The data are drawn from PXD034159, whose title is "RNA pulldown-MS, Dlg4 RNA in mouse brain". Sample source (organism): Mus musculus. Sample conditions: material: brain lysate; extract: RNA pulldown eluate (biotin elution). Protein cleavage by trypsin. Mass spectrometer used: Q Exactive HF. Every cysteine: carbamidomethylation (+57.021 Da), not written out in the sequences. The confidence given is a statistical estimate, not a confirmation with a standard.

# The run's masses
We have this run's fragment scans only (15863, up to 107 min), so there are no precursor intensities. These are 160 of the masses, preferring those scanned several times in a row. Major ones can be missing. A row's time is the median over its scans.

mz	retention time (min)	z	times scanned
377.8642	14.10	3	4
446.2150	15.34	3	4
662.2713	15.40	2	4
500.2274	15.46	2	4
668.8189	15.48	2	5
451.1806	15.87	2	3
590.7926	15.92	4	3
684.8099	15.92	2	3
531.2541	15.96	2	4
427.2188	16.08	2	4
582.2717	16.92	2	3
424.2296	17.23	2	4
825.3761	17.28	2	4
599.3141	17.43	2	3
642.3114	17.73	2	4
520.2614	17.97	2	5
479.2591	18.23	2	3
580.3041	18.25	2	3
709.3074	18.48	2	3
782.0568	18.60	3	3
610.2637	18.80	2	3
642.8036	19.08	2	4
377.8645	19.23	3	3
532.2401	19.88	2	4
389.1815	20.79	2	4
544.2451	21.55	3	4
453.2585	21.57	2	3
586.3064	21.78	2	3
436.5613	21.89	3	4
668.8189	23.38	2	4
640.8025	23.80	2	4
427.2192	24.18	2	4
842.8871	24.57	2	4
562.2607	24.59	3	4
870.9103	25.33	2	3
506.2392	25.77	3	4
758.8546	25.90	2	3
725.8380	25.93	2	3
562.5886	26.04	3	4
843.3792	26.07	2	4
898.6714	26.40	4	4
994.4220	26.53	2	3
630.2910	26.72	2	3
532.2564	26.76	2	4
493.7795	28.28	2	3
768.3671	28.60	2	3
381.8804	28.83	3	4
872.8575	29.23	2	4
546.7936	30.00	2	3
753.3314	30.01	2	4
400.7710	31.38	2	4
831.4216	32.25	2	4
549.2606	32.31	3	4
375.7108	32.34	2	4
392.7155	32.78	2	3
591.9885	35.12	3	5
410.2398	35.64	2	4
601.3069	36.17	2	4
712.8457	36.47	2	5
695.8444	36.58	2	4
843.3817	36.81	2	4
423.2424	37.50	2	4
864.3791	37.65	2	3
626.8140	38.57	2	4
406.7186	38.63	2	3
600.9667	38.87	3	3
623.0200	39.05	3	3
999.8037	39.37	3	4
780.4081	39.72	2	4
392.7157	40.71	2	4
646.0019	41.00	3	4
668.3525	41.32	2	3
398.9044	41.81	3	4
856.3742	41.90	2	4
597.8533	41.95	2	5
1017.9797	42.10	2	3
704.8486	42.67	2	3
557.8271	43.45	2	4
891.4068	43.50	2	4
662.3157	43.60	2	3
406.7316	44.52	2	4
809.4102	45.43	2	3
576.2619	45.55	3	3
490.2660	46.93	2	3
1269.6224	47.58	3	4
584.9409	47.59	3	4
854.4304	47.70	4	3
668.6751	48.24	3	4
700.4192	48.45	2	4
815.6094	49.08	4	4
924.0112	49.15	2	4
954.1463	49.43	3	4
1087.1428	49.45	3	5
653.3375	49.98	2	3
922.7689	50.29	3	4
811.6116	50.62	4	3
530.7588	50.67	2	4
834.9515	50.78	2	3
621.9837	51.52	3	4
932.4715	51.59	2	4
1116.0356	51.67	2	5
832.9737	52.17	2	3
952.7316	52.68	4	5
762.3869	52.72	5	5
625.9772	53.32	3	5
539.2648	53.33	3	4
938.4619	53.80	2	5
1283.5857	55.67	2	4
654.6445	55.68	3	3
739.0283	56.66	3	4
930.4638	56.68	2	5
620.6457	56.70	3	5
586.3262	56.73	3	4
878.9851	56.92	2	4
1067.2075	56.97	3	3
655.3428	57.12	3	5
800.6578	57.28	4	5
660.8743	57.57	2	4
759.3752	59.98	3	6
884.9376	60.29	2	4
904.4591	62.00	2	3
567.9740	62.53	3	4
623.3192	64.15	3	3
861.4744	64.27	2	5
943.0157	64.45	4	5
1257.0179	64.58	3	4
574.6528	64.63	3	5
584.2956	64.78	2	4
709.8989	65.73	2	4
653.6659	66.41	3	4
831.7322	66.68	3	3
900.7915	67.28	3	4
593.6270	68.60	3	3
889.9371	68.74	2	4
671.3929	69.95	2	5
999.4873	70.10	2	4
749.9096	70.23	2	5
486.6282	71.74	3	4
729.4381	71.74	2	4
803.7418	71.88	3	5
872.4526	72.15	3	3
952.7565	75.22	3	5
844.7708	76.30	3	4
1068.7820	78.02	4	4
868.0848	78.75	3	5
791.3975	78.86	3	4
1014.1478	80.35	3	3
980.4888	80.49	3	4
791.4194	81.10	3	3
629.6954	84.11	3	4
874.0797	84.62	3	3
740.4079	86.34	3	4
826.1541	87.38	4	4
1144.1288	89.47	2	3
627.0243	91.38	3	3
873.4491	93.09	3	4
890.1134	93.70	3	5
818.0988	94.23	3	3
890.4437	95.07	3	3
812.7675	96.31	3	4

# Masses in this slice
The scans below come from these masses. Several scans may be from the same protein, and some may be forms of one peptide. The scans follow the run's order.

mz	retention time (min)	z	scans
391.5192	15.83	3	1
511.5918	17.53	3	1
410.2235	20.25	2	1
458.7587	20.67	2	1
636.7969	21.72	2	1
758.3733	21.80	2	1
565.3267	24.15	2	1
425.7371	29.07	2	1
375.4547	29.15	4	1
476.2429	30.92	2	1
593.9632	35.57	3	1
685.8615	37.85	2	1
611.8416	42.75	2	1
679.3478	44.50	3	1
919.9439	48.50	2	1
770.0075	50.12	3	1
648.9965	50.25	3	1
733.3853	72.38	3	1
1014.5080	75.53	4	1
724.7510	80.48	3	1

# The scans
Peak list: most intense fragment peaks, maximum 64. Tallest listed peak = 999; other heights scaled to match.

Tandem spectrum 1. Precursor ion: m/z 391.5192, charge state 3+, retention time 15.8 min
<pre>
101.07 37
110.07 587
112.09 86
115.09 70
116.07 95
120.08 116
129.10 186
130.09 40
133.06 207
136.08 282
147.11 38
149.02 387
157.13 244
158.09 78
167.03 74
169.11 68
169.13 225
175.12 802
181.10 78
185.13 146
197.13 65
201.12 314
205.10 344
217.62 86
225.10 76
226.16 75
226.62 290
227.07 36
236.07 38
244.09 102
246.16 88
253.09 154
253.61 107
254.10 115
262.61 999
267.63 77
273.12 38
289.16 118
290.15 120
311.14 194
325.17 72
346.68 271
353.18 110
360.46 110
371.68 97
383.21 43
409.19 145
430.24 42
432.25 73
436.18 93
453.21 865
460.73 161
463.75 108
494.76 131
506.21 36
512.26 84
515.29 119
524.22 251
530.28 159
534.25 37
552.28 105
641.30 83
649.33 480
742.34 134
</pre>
Candidates, best first:
  DHRDPVYDR (99%)
Protein: Nuclear receptor coactivator 5 (Ncoa5, Q91W39)
Peak identities: 110.07 -> H immonium | 112.09 -> R-NH3 immonium | 136.08 -> Y immonium | 158.09 -> y1-NH3 | 169.13 -> int PV-CO | 175.12 -> y1 | 197.13 -> int PV | 205.10 -> b3²⁺ | 225.10 -> a2 | 253.09 -> b2 | 253.61 -> b4-H2O²⁺ | 254.10 -> b4-NH3²⁺ | 262.61 -> b4²⁺ | 273.12 -> y2-NH3 | 290.15 -> y2 | 311.14 -> b5²⁺ | 325.17 -> y5²⁺ | 353.18 -> y8³⁺ | 409.19 -> b3 | 436.18 -> y3-NH3 | 453.21 -> y3 | 460.73 -> y7²⁺ | 506.21 -> b4-H2O | 524.22 -> b4 | 552.28 -> y4 | 649.33 -> y5

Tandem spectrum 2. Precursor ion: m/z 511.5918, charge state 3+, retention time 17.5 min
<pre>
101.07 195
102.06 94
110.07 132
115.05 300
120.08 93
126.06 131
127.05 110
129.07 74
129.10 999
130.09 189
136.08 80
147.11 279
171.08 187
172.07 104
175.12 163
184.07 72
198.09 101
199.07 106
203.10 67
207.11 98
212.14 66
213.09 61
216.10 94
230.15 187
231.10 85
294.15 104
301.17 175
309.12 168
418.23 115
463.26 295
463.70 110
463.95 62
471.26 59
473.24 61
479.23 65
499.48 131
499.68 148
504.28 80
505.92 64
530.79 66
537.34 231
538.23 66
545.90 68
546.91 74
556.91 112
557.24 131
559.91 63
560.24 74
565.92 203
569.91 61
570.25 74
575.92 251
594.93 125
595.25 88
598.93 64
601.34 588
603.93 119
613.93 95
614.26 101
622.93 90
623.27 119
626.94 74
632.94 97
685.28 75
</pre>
Candidates, best first:
  QSQETETKPPIM(ox)K (99%)
Protein: Zinc finger protein 638 (Znf638, Q61464)
Peak identities: 101.07 -> a1 | 102.06 -> E immonium | 129.10 -> y1-H2O | 130.09 -> y1-NH3 | 147.11 -> y1 | 198.09 -> b2-H2O | 199.07 -> b2-NH3 | 216.10 -> b2 | 230.15 -> y2-CH4SO | 294.15 -> y2 | 301.17 -> y5²⁺ | 471.26 -> y8-H2O²⁺ | 504.28 -> y4 | 505.92 -> p-NH3³⁺ | 530.79 -> y9²⁺ | 537.34 -> y5-CH4SO | 601.34 -> y5 | 685.28 -> b6-H2O

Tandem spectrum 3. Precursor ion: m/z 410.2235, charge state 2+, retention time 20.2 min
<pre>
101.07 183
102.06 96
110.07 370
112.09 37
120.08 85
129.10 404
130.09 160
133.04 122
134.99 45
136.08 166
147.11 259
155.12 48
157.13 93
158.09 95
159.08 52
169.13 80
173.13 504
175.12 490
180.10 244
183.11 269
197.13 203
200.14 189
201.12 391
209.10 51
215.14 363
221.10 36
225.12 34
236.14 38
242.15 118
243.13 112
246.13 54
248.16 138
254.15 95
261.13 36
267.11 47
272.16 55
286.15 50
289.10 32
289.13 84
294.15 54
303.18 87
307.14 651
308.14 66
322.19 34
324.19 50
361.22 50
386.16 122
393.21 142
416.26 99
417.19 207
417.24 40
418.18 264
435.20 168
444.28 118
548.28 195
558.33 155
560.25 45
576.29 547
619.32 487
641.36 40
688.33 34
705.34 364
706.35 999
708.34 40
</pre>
Candidates, best first:
  ISALQCK (99%)
Protein: Zinc finger protein 638 (Znf638, Q61464)
Peak identities: 101.07 -> Q immonium | 129.10 -> y1-H2O | 130.09 -> y1-NH3 | 133.04 -> C(cam) immonium | 147.11 -> y1 | 159.08 -> int SA | 173.13 -> a2 | 183.11 -> b2-H2O | 201.12 -> b2 | 242.15 -> int LQ | 254.15 -> b3-H2O | 272.16 -> b3 | 289.13 -> y2-H2O | 307.14 -> y2 | 418.18 -> y3-NH3 | 435.20 -> y3 | 548.28 -> y4 | 619.32 -> y5 | 706.35 -> y6

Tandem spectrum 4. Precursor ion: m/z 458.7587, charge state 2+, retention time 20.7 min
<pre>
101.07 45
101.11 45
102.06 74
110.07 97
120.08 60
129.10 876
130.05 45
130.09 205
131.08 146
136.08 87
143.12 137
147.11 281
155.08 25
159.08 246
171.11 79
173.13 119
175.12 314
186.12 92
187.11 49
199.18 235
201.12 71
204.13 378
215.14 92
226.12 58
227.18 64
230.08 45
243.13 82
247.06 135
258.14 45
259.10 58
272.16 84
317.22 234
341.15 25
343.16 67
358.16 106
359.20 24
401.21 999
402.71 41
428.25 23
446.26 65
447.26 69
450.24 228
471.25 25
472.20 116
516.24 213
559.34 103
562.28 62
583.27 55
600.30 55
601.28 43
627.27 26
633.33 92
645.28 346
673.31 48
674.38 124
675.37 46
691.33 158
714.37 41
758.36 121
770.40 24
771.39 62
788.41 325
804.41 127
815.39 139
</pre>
Candidates, best first:
  KNDLELGK (99%)
Protein: Zinc finger protein 638 (Znf638, Q61464)
Peak identities: 101.11 -> a1 | 102.06 -> E immonium | 129.10 -> y1-H2O | 130.09 -> y1-NH3 | 147.11 -> y1 | 186.12 -> y2-H2O | 187.11 -> y2-NH3 | 204.13 -> y2 | 226.12 -> b2-NH3 | 317.22 -> y3 | 341.15 -> b3-NH3 | 343.16 -> int NDL | 358.16 -> int DLE | 428.25 -> y4-H2O | 446.26 -> y4 | 450.24 -> p-NH3²⁺ | 471.25 -> b4 | 472.20 -> int NDLE | 559.34 -> y5 | 583.27 -> b5-NH3 | 600.30 -> b5 | 674.38 -> y6 | 770.40 -> b7 | 771.39 -> y7-NH3 | 788.41 -> y7
Looks chimeric with: TGLEDPER, 2+, precursor 458.72. Ions: 159.08 -> b2 | 175.12 -> y1 | 272.16 -> b3 | 401.21 -> y3 | 516.24 -> y4 | 645.28 -> y5 | 758.36 -> y6 | 815.39 -> y7

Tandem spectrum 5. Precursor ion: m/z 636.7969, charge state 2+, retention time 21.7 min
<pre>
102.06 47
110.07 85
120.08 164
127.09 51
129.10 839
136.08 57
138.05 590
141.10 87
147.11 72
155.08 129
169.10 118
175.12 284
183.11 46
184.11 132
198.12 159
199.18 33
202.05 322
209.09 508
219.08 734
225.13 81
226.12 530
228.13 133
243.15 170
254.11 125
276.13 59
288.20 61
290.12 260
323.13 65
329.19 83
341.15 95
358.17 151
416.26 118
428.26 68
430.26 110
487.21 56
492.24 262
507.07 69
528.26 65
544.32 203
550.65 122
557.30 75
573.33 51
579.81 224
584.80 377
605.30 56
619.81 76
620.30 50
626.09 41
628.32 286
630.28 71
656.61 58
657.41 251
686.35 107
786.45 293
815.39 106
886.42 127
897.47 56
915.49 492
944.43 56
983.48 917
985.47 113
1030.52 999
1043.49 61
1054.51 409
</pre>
Candidates, best first:
  AM(ox)APAEEEVGPR (99%)
Protein: Calmodulin-regulated spectrin-associated protein 3 (Camsap3, Q80VC9)
Peak identities: 102.06 -> E immonium | 155.08 -> b2-CH4SO | 175.12 -> y1 | 219.08 -> b2 | 226.12 -> b3-CH4SO | 290.12 -> b3 | 329.19 -> y3 | 428.26 -> y4 | 492.24 -> y9²⁺ | 557.30 -> y5 | 686.35 -> y6 | 815.39 -> y7 | 886.42 -> y8 | 983.48 -> y9 | 1054.51 -> y10

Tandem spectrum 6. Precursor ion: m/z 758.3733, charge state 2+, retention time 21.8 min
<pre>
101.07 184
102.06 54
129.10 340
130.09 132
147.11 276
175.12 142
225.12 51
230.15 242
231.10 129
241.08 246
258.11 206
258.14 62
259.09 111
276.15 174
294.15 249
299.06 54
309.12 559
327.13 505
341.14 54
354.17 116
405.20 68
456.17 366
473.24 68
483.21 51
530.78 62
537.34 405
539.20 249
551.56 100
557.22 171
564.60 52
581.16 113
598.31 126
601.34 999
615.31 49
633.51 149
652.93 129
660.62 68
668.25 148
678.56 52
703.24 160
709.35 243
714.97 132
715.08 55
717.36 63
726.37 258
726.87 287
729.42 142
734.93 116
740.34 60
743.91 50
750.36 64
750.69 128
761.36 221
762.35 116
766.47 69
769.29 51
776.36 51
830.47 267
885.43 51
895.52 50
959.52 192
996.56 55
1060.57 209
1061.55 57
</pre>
Relative to scan 2, the neutral mass is about 17.02 Da lighter. Shared peaks include scan 2's y1, y2, y5 and y9²⁺.
Candidates, best first:
  (pyro)-QSQETETKPPIM(ox)K (99%)
Protein: Zinc finger protein 638 (Znf638, Q61464)
Peak identities: 101.07 -> Q immonium | 102.06 -> E immonium | 129.10 -> y1-H2O | 130.09 -> y1-NH3 | 147.11 -> y1 | 230.15 -> y2-CH4SO | 231.10 -> int ET | 258.11 -> int QE | 294.15 -> y2 | 309.12 -> b3-H2O | 327.13 -> b3 | 456.17 -> b4 | 530.78 -> y9²⁺ | 537.34 -> y5-CH4SO | 539.20 -> b5-H2O | 557.22 -> b5 | 601.34 -> y5 | 668.25 -> b6-H2O | 726.37 -> p-CH4SO²⁺ | 726.87 -> p-CH4SO²⁺ 13C | 729.42 -> y6 | 769.29 -> b7-H2O | 830.47 -> y7 | 895.52 -> y8-CH4SO | 959.52 -> y8 | 996.56 -> y9-CH4SO | 1060.57 -> y9

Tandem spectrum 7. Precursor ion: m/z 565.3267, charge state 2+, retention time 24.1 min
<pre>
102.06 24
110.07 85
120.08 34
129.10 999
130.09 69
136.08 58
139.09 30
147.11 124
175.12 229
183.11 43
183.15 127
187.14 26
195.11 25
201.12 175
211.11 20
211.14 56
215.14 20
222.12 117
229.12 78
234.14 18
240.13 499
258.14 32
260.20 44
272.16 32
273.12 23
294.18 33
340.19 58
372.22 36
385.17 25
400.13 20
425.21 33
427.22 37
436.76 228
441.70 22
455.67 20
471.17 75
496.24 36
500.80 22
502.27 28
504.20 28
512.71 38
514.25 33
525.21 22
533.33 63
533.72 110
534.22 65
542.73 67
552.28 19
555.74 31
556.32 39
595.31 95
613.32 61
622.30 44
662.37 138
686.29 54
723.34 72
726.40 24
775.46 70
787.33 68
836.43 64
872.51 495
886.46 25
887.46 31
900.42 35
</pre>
Candidates, best first:
  EKPIESSVIK (99%)
Protein: Zinc finger protein 638 (Znf638, Q61464)
Peak identities: 102.06 -> a1 | 129.10 -> y1-H2O | 130.09 -> y1-NH3 | 147.11 -> y1 | 240.13 -> b2-H2O | 258.14 -> b2 | 260.20 -> y2 | 340.19 -> int PIE | 427.22 -> b8-NH3²⁺ | 436.76 -> y8²⁺ | 500.80 -> y9²⁺ | 514.25 -> int PIESS | 533.33 -> y5 | 556.32 -> p-H2O²⁺ | 613.32 -> int PIESSV | 662.37 -> y6 | 775.46 -> y7 | 872.51 -> y8

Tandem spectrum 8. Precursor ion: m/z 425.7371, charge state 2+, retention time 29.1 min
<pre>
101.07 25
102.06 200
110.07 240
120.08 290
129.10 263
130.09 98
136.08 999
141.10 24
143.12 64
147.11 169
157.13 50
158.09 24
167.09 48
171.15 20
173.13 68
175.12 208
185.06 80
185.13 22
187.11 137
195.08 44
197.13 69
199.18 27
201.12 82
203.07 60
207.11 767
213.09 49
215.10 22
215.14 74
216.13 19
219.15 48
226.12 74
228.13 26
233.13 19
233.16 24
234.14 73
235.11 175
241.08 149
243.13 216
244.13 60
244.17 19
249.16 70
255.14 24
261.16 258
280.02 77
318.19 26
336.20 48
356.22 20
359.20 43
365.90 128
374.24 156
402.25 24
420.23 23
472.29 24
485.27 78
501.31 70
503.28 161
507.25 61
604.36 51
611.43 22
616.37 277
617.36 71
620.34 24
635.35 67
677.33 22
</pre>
Candidates, best first:
  AYIEINK (50%)
  AYLEINK (50%)
The I/L forms fit the peaks equally well.
Protein: Zinc finger protein 638 (Znf638, Q61464) (or a close relative)
Peak identities under the best match: 102.06 -> E immonium | 129.10 -> y1-H2O | 130.09 -> y1-NH3 | 136.08 -> Y immonium | 147.11 -> y1 | 207.11 -> a2 | 215.14 -> int IE-CO | 228.13 -> int IN | 235.11 -> b2 | 243.13 -> int IE | 244.13 -> y2-NH3 | 261.16 -> y2 | 356.22 -> int IEI | 374.24 -> y3 | 485.27 -> y4-H2O | 503.28 -> y4 | 616.37 -> y5

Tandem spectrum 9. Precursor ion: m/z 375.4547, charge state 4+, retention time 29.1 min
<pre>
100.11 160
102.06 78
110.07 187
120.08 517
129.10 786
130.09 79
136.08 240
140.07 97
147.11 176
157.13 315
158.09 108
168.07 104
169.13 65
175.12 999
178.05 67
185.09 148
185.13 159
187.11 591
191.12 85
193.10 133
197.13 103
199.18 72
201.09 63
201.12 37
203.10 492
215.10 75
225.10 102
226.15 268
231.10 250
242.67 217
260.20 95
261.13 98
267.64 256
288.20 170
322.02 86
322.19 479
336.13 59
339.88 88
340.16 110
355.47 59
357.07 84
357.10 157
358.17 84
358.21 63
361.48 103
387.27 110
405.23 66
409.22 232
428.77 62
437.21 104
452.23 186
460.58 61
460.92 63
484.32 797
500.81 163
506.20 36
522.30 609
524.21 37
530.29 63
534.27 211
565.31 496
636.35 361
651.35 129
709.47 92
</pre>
Candidates, best first:
  TESHSTFPKPVLR (99%)
Protein: Zinc finger protein 638 (Znf638, Q61464)
Peak identities: 102.06 -> E immonium | 110.07 -> H immonium | 120.08 -> F immonium | 158.09 -> y1-NH3 | 175.12 -> y1 | 203.10 -> a2 | 231.10 -> b2 | 242.67 -> y4²⁺ | 288.20 -> y2 | 387.27 -> y3 | 428.77 -> y7²⁺ | 484.32 -> y4 | 524.21 -> b5-H2O | 709.47 -> y6

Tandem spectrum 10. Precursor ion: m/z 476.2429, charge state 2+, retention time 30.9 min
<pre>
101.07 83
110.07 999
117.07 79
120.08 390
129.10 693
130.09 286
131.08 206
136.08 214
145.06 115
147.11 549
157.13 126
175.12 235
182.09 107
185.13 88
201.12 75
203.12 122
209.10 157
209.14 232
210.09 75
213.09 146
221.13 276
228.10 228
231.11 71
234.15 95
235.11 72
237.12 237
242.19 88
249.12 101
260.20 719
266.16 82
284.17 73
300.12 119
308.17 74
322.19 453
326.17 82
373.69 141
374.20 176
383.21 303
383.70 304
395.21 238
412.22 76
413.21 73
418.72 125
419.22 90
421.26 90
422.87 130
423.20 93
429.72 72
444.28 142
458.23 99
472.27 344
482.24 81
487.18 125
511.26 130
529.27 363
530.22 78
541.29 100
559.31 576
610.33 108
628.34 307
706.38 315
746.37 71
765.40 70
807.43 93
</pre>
Candidates, best first:
  GSTFSPDLK (99%)
Protein: Zinc finger protein 638 (Znf638, Q61464)
Peak identities: 117.07 -> a2 | 120.08 -> F immonium | 129.10 -> y1-H2O | 130.09 -> y1-NH3 | 145.06 -> b2 | 147.11 -> y1 | 228.10 -> b3-H2O | 242.19 -> y2-H2O | 260.20 -> y2 | 300.12 -> int SPD | 326.17 -> int PDL | 395.21 -> y7-H2O²⁺ | 413.21 -> int SPDL | 472.27 -> y4 | 541.29 -> y5-H2O | 559.31 -> y5 | 706.38 -> y6 | 807.43 -> y7

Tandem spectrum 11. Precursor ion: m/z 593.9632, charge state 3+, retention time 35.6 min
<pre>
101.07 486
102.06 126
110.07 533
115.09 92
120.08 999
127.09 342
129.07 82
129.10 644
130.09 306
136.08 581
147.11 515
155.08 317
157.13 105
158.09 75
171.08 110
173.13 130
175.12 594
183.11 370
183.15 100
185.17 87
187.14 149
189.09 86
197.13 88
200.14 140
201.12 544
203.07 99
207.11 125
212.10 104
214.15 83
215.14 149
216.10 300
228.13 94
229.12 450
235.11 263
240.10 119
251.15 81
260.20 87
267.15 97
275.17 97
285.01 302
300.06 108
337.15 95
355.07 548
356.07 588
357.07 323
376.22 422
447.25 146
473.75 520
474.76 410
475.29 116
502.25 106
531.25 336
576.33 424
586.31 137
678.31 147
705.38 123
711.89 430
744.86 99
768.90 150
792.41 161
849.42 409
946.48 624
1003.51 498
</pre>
Candidates, best first:
  LDSFSQVGPGSETVTQK (99%)
Protein: Zinc finger protein 638 (Znf638, Q61464)
Peak identities: 101.07 -> Q immonium | 102.06 -> E immonium | 120.08 -> F immonium | 129.10 -> y1-H2O | 130.09 -> y1-NH3 | 147.11 -> y1 | 201.12 -> a2 | 212.10 -> int GPG | 229.12 -> b2 | 275.17 -> y2 | 376.22 -> y3 | 473.75 -> y9²⁺ | 475.29 -> y4 | 502.25 -> y10²⁺ | 576.33 -> y5 | 678.31 -> b6 | 705.38 -> y6 | 792.41 -> y7 | 849.42 -> y8 | 946.48 -> y9 | 1003.51 -> y10

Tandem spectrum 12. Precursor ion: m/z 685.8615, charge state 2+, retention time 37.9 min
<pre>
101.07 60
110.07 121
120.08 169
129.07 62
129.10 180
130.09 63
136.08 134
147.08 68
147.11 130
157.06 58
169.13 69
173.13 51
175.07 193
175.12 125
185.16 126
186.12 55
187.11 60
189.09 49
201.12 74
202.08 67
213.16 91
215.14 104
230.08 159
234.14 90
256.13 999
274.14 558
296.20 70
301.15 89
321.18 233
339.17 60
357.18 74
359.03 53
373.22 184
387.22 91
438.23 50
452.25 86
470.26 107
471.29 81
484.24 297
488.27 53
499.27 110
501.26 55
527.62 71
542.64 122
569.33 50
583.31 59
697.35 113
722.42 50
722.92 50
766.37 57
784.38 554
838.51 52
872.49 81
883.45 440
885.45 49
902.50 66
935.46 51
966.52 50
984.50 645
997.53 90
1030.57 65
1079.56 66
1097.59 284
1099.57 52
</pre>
Candidates, best first:
  SSVLTVSNVYSSK (99%)
Protein: Zinc finger protein 638 (Znf638, Q61464)
Peak identities: 129.10 -> y1-H2O | 130.09 -> y1-NH3 | 136.08 -> Y immonium | 147.08 -> a2 | 147.11 -> y1 | 157.06 -> b2-H2O | 173.13 -> int TV-CO | 175.07 -> b2 | 185.16 -> int VL-CO | 187.11 -> int SV | 201.12 -> int TV | 202.08 -> int SN | 213.16 -> int VL | 215.14 -> int LT | 234.14 -> y2 | 256.13 -> b3-H2O | 274.14 -> b3 | 301.15 -> int VSN | 321.18 -> y3 | 387.22 -> b4 | 470.26 -> b5-H2O | 484.24 -> y4 | 488.27 -> b5 | 569.33 -> b6-H2O | 583.31 -> y5 | 697.35 -> y6 | 766.37 -> y7-H2O | 784.38 -> y7 | 883.45 -> y8 | 984.50 -> y9 | 1079.56 -> y10-H2O | 1097.59 -> y10

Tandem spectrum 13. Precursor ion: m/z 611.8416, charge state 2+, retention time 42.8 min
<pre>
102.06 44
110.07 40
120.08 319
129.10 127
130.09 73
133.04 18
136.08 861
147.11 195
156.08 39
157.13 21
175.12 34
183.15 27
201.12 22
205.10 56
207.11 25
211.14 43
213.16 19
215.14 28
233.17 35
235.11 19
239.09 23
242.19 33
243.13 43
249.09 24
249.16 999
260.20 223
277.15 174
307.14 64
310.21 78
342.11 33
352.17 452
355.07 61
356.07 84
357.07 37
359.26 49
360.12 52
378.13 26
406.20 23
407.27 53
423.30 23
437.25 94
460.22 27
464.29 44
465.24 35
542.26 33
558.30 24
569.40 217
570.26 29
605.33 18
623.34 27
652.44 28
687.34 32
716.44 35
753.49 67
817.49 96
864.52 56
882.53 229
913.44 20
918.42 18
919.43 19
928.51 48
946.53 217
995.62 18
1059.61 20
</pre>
Candidates, best first:
  YIETM(ox)PLVIK (99%)
Protein: Zinc finger protein 638 (Znf638, Q61464)
Peak identities: 102.06 -> E immonium | 129.10 -> y1-H2O | 130.09 -> y1-NH3 | 136.08 -> Y immonium | 147.11 -> y1 | 183.15 -> int PL-CO | 211.14 -> int PL | 213.16 -> int LV | 215.14 -> int IE-CO | 242.19 -> y2-H2O | 243.13 -> int IE | 249.09 -> int TM(ox) | 249.16 -> a2 | 260.20 -> y2 | 277.15 -> b2 | 310.21 -> int PLV | 359.26 -> y3 | 360.12 -> int ETM(ox)-H2O | 378.13 -> int ETM(ox) | 406.20 -> b3 | 423.30 -> int PLVI | 569.40 -> y5 | 652.44 -> y6-CH4SO | 687.34 -> b6-CH4SO | 716.44 -> y6 | 753.49 -> y7-CH4SO | 817.49 -> y7 | 882.53 -> y8-CH4SO | 928.51 -> y8-H2O | 946.53 -> y8 | 995.62 -> y9-CH4SO | 1059.61 -> y9

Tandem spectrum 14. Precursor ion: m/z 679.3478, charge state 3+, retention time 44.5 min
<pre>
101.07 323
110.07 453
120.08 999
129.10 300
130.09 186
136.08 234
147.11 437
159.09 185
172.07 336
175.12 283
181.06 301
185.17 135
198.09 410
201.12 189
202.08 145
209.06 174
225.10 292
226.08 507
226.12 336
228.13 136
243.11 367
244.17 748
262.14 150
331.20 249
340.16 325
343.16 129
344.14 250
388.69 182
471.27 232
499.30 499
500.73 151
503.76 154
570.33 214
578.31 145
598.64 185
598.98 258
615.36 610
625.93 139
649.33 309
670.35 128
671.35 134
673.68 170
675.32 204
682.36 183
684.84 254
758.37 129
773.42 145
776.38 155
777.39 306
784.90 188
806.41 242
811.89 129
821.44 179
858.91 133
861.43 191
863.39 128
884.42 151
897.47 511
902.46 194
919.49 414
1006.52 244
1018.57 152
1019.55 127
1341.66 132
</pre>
Candidates, best first:
  QNPQNIGEHVLTCTLSPK (99%)
Protein: Zinc finger protein 638 (Znf638, Q61464)
Peak identities: 101.07 -> a1 | 110.07 -> H immonium | 129.10 -> y1-H2O | 130.09 -> y1-NH3 | 147.11 -> y1 | 225.10 -> b2-H2O | 226.08 -> b2-NH3 | 243.11 -> b2 | 244.17 -> y2 | 331.20 -> y3 | 340.16 -> b3 | 500.73 -> b9-H2O²⁺ | 578.31 -> y10²⁺ | 598.64 -> y16³⁺ | 671.35 -> y12²⁺ | 784.90 -> y14²⁺ | 806.41 -> y7 | 863.39 -> b8-H2O | 897.47 -> y16²⁺ | 902.46 -> y8-NH3 | 919.49 -> y8
Looks chimeric with: GNFGGSFAGSFGGAGGHAPGVAR, 3+, precursor 678.99. Ions: 172.07 -> b2 | 175.12 -> y1 | 499.30 -> y5 | 570.33 -> y6 | 821.44 -> y9 | 1006.52 -> y12

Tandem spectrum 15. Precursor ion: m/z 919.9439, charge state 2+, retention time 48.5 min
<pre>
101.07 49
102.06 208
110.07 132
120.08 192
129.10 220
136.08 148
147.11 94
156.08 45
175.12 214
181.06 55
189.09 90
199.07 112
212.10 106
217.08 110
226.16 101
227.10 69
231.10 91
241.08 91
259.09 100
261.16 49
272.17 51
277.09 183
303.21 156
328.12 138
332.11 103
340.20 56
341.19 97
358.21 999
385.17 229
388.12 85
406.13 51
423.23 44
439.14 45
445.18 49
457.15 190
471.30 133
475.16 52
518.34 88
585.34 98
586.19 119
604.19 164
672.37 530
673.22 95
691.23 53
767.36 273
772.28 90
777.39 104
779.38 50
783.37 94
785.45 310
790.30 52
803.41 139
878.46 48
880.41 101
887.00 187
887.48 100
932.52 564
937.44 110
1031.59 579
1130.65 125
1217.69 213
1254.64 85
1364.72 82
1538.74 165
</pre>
Candidates, best first:
  ESEEM(ox)SVVFISNLPNK (99%)
Protein: Zinc finger protein 638 (Znf638, Q61464)
Peak identities: 102.06 -> a1 | 120.08 -> F immonium | 129.10 -> y1-H2O | 147.11 -> y1 | 189.09 -> a2 | 199.07 -> b2-H2O | 212.10 -> int PN | 217.08 -> b2 | 231.10 -> int EE-CO | 241.08 -> int EE-H2O | 259.09 -> int EE | 261.16 -> y2 | 277.09 -> int EM(ox) | 328.12 -> b3-H2O | 340.20 -> y3-H2O | 341.19 -> y3-NH3 | 358.21 -> y3 | 388.12 -> int EEM(ox)-H2O | 406.13 -> int EEM(ox) | 457.15 -> b4-H2O | 471.30 -> y4 | 475.16 -> b4 | 585.34 -> y5 | 604.19 -> b5-H2O | 672.37 -> y6 | 691.23 -> b6-H2O | 785.45 -> y7 | 790.30 -> b7-H2O | 932.52 -> y8 | 1031.59 -> y9 | 1130.65 -> y10 | 1217.69 -> y11 | 1364.72 -> y12

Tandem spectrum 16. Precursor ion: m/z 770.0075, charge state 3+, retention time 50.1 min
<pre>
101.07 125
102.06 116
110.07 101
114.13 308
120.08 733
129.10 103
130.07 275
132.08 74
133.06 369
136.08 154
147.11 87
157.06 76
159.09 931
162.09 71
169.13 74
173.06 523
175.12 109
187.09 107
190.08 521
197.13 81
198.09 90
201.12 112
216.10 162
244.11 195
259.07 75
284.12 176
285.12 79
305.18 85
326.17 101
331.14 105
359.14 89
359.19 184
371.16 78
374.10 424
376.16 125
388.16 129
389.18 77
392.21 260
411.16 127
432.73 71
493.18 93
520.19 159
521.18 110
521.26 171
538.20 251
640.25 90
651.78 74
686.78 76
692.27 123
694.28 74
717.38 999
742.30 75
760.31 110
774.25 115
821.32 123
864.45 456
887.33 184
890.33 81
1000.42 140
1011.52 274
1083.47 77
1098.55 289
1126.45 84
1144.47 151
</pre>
Candidates, best first:
  QM(ox)DFPGESSSQSFFPVESGTK (99%)
Protein: Zinc finger protein 638 (Znf638, Q61464)
Peak identities: 101.07 -> a1 | 102.06 -> E immonium | 120.08 -> F immonium | 129.10 -> y1-H2O | 147.11 -> y1 | 169.13 -> int PV-CO | 197.13 -> int PV | 198.09 -> int SQ-H2O | 216.10 -> int SQ | 259.07 -> b2-NH3 | 284.12 -> int PGE | 305.18 -> y3 | 326.17 -> int PVE | 359.19 -> y7²⁺ | 371.16 -> int PGES | 374.10 -> b3-NH3 | 392.21 -> y4 | 432.73 -> y8²⁺ | 520.19 -> b4-H2O | 521.18 -> b4-NH3 | 521.26 -> y5 | 538.20 -> b4 | 692.27 -> b6 | 717.38 -> y7 | 821.32 -> b7 | 864.45 -> y8 | 890.33 -> b8-H2O | 1011.52 -> y9 | 1098.55 -> y10

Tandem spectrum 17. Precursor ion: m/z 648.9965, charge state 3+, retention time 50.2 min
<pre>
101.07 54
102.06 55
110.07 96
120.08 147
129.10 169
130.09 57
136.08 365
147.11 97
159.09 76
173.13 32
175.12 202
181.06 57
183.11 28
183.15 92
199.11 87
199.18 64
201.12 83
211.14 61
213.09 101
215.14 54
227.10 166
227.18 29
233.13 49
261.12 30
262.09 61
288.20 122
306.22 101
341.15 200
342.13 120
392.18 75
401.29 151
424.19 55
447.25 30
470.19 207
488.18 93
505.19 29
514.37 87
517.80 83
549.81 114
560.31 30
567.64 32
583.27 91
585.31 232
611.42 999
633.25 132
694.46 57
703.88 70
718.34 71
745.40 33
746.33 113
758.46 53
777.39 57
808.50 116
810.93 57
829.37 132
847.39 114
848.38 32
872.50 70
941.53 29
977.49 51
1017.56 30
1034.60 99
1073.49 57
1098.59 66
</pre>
Candidates, best first:
  YPDEQLTPENM(ox)PLILR (99%)
Protein: Zinc finger protein 638 (Znf638, Q61464)
Peak identities: 101.07 -> Q immonium | 102.06 -> E immonium | 136.08 -> Y immonium | 175.12 -> y1 | 183.15 -> int PL-CO | 199.11 -> int TP | 199.18 -> int LI-CO | 211.14 -> int PL | 213.09 -> int PD | 215.14 -> int LT | 227.10 -> int PE | 227.18 -> int LI | 233.13 -> a2 | 261.12 -> b2 | 262.09 -> int NM(ox) | 288.20 -> y2 | 306.22 -> y5²⁺ | 341.15 -> int PEN | 342.13 -> int PDE | 401.29 -> y3 | 470.19 -> int PDEQ | 488.18 -> int PENM(ox) | 505.19 -> b4 | 514.37 -> y4 | 517.80 -> y9-CH4SO²⁺ | 549.81 -> y9²⁺ | 583.27 -> int PDEQL | 611.42 -> y5 | 633.25 -> b5 | 694.46 -> y6-CH4SO | 746.33 -> b6 | 758.46 -> y6 | 808.50 -> y7-CH4SO | 829.37 -> b7-H2O | 847.39 -> b7 | 872.50 -> y7 | 1034.60 -> y9-CH4SO | 1073.49 -> b9 | 1098.59 -> y9

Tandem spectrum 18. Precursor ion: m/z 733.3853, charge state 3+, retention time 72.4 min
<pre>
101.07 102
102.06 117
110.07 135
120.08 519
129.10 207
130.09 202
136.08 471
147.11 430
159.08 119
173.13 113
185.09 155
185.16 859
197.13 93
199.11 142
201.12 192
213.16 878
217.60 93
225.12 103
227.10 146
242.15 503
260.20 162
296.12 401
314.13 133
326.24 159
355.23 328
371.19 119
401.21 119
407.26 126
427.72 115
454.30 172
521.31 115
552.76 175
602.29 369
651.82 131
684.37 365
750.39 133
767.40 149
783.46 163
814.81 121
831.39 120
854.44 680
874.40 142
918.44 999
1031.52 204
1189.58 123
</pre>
Candidates, best first:
  VILQLESPESALSM(ox)YNFLK (99%)
Protein: Zinc finger protein 638 (Znf638, Q61464)
Peak identities: 101.07 -> Q immonium | 102.06 -> E immonium | 120.08 -> F immonium | 129.10 -> y1-H2O | 130.09 -> y1-NH3 | 136.08 -> Y immonium | 147.11 -> y1 | 159.08 -> int SA | 173.13 -> int LS-CO | 185.09 -> int SP | 185.16 -> a2 | 199.11 -> int PE-CO | 201.12 -> int LS | 213.16 -> b2 | 227.10 -> int PE | 242.15 -> int LQ | 260.20 -> y2 | 296.12 -> int ESP-H2O | 314.13 -> int ESP | 326.24 -> b3 | 355.23 -> int ILQ | 371.19 -> int QLE | 407.26 -> y3 | 454.30 -> b4 | 521.31 -> y4 | 684.37 -> y5 | 767.40 -> y6-CH4SO | 783.46 -> b7 | 831.39 -> y6 | 854.44 -> y7-CH4SO | 918.44 -> y7 | 1031.52 -> y8 | 1189.58 -> y10

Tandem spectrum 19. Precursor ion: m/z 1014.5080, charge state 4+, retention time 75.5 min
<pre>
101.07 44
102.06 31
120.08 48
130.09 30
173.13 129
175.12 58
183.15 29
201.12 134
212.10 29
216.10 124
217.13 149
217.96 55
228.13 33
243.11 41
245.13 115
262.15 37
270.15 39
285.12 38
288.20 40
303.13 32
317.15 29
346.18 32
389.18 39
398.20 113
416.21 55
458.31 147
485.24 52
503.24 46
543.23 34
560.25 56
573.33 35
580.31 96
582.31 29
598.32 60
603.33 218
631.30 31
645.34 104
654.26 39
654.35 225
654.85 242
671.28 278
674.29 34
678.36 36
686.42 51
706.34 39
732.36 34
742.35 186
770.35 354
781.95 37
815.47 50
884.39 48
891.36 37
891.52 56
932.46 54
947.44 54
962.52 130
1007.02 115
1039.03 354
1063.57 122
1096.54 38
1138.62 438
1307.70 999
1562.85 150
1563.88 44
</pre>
Candidates, best first:
  SISQSISQTVSQTTSQSLNPPSM(ox)NQVPFTFELDAVLR via the M+1 peak (70%)
  SISQSISQTVSQTTSQSLN(deam)PPSM(ox)NQVPFTFELDAVLR (15%)
Either deamidation, or the instrument picked a heavier isotope.
Protein: Zinc finger protein 638 (Znf638, Q61464)
Peak identities under the best match: 101.07 -> Q immonium | 102.06 -> E immonium | 120.08 -> F immonium | 173.13 -> a2 | 175.12 -> y1 | 201.12 -> b2 | 212.10 -> int NP | 216.10 -> int SQ | 217.13 -> int PF-CO | 228.13 -> int LN | 243.11 -> int NQ | 245.13 -> int PF | 270.15 -> b3-H2O | 285.12 -> int SQS-H2O | 288.20 -> y2 | 303.13 -> int SQS | 317.15 -> int SQT | 346.18 -> int PFT | 398.20 -> b4-H2O | 416.21 -> b4 | 458.31 -> y4 | 485.24 -> b5-H2O | 503.24 -> b5 | 573.33 -> y5 | 598.32 -> b6-H2O | 645.34 -> y11-H2O²⁺ | 654.35 -> y11²⁺ | 654.85 -> y11²⁺ 13C | 671.28 -> int PPSM(ox)NQ | 686.42 -> y6 | 815.47 -> y7 | 932.46 -> b9 | 962.52 -> y8 | 1007.02 -> y18-CH4SO²⁺ | 1039.03 -> y18²⁺ | 1063.57 -> y9 | 1307.70 -> y11

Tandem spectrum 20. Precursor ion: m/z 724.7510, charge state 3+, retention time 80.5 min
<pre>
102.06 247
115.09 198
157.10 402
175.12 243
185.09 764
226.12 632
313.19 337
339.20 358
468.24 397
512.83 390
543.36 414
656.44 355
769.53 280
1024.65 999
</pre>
Candidates, best first:
  QALPQLEPSPSPSALLALLAR (90%)
Protein: Calmodulin-regulated spectrin-associated protein 3 (Camsap3, Q80VC9)
Peak identities: 102.06 -> E immonium | 157.10 -> int PS-CO | 175.12 -> y1 | 185.09 -> int PS | 226.12 -> int PQ | 313.19 -> b3 | 339.20 -> int LPQ | 468.24 -> int PQLE | 512.83 -> y10²⁺ | 543.36 -> y5 | 656.44 -> y6 | 769.53 -> y7 | 1024.65 -> y10

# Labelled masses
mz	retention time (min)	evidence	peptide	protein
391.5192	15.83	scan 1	DHRDPVYDR	Ncoa5
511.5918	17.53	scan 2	QSQETETKPPIM(ox)K	Znf638
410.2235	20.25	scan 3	ISALQCK	Znf638
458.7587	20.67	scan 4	KNDLELGK	Znf638
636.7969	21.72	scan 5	AM(ox)APAEEEVGPR	Camsap3
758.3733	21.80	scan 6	(pyro)-QSQETETKPPIM(ox)K	Znf638
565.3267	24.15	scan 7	EKPIESSVIK	Znf638
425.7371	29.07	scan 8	AYIEINK (I or L uncertain)	Znf638 (or a close relative)
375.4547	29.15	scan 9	TESHSTFPKPVLR	Znf638
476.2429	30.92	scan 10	GSTFSPDLK	Znf638
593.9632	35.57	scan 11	LDSFSQVGPGSETVTQK	Znf638
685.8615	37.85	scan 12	SSVLTVSNVYSSK	Znf638
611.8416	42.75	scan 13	YIETM(ox)PLVIK	Znf638
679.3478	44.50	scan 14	QNPQNIGEHVLTCTLSPK	Znf638
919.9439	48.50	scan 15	ESEEM(ox)SVVFISNLPNK	Znf638
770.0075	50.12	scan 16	QM(ox)DFPGESSSQSFFPVESGTK	Znf638
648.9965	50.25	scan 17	YPDEQLTPENM(ox)PLILR	Znf638
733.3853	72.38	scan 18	VILQLESPESALSM(ox)YNFLK	Znf638
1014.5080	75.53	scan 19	SISQSISQTVSQTTSQSLNPPSM(ox)NQVPFTFELDAVLR via the M+1 peak (uncertain)	Znf638
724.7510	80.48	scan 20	QALPQLEPSPSPSALLALLAR	Camsap3

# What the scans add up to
- Scans 2, 3, 4, 6, 7, 8, 9, 10, 11, 12, 13, 14, 15, 16, 17, 18 and 19: 16 peptides of Zinc finger protein 638 (Znf638, Q61464). These scans cover residues 160-175, 271-291, 308-344, 731-740, 897-912, 941-947, 1043-1079, 1087-1103, 1350-1359, 1378-1390, 1410-1422, 1468-1474, 1486-1498 and 1805-1821 of its 1960 residues. 1 of the peptides could also come from a close relative.
- Scans 5 and 20: 2 peptides of Calmodulin-regulated spectrin-associated protein 3 (Camsap3, Q80VC9). These scans cover residues 90-110 and 965-976 of its 1252 residues.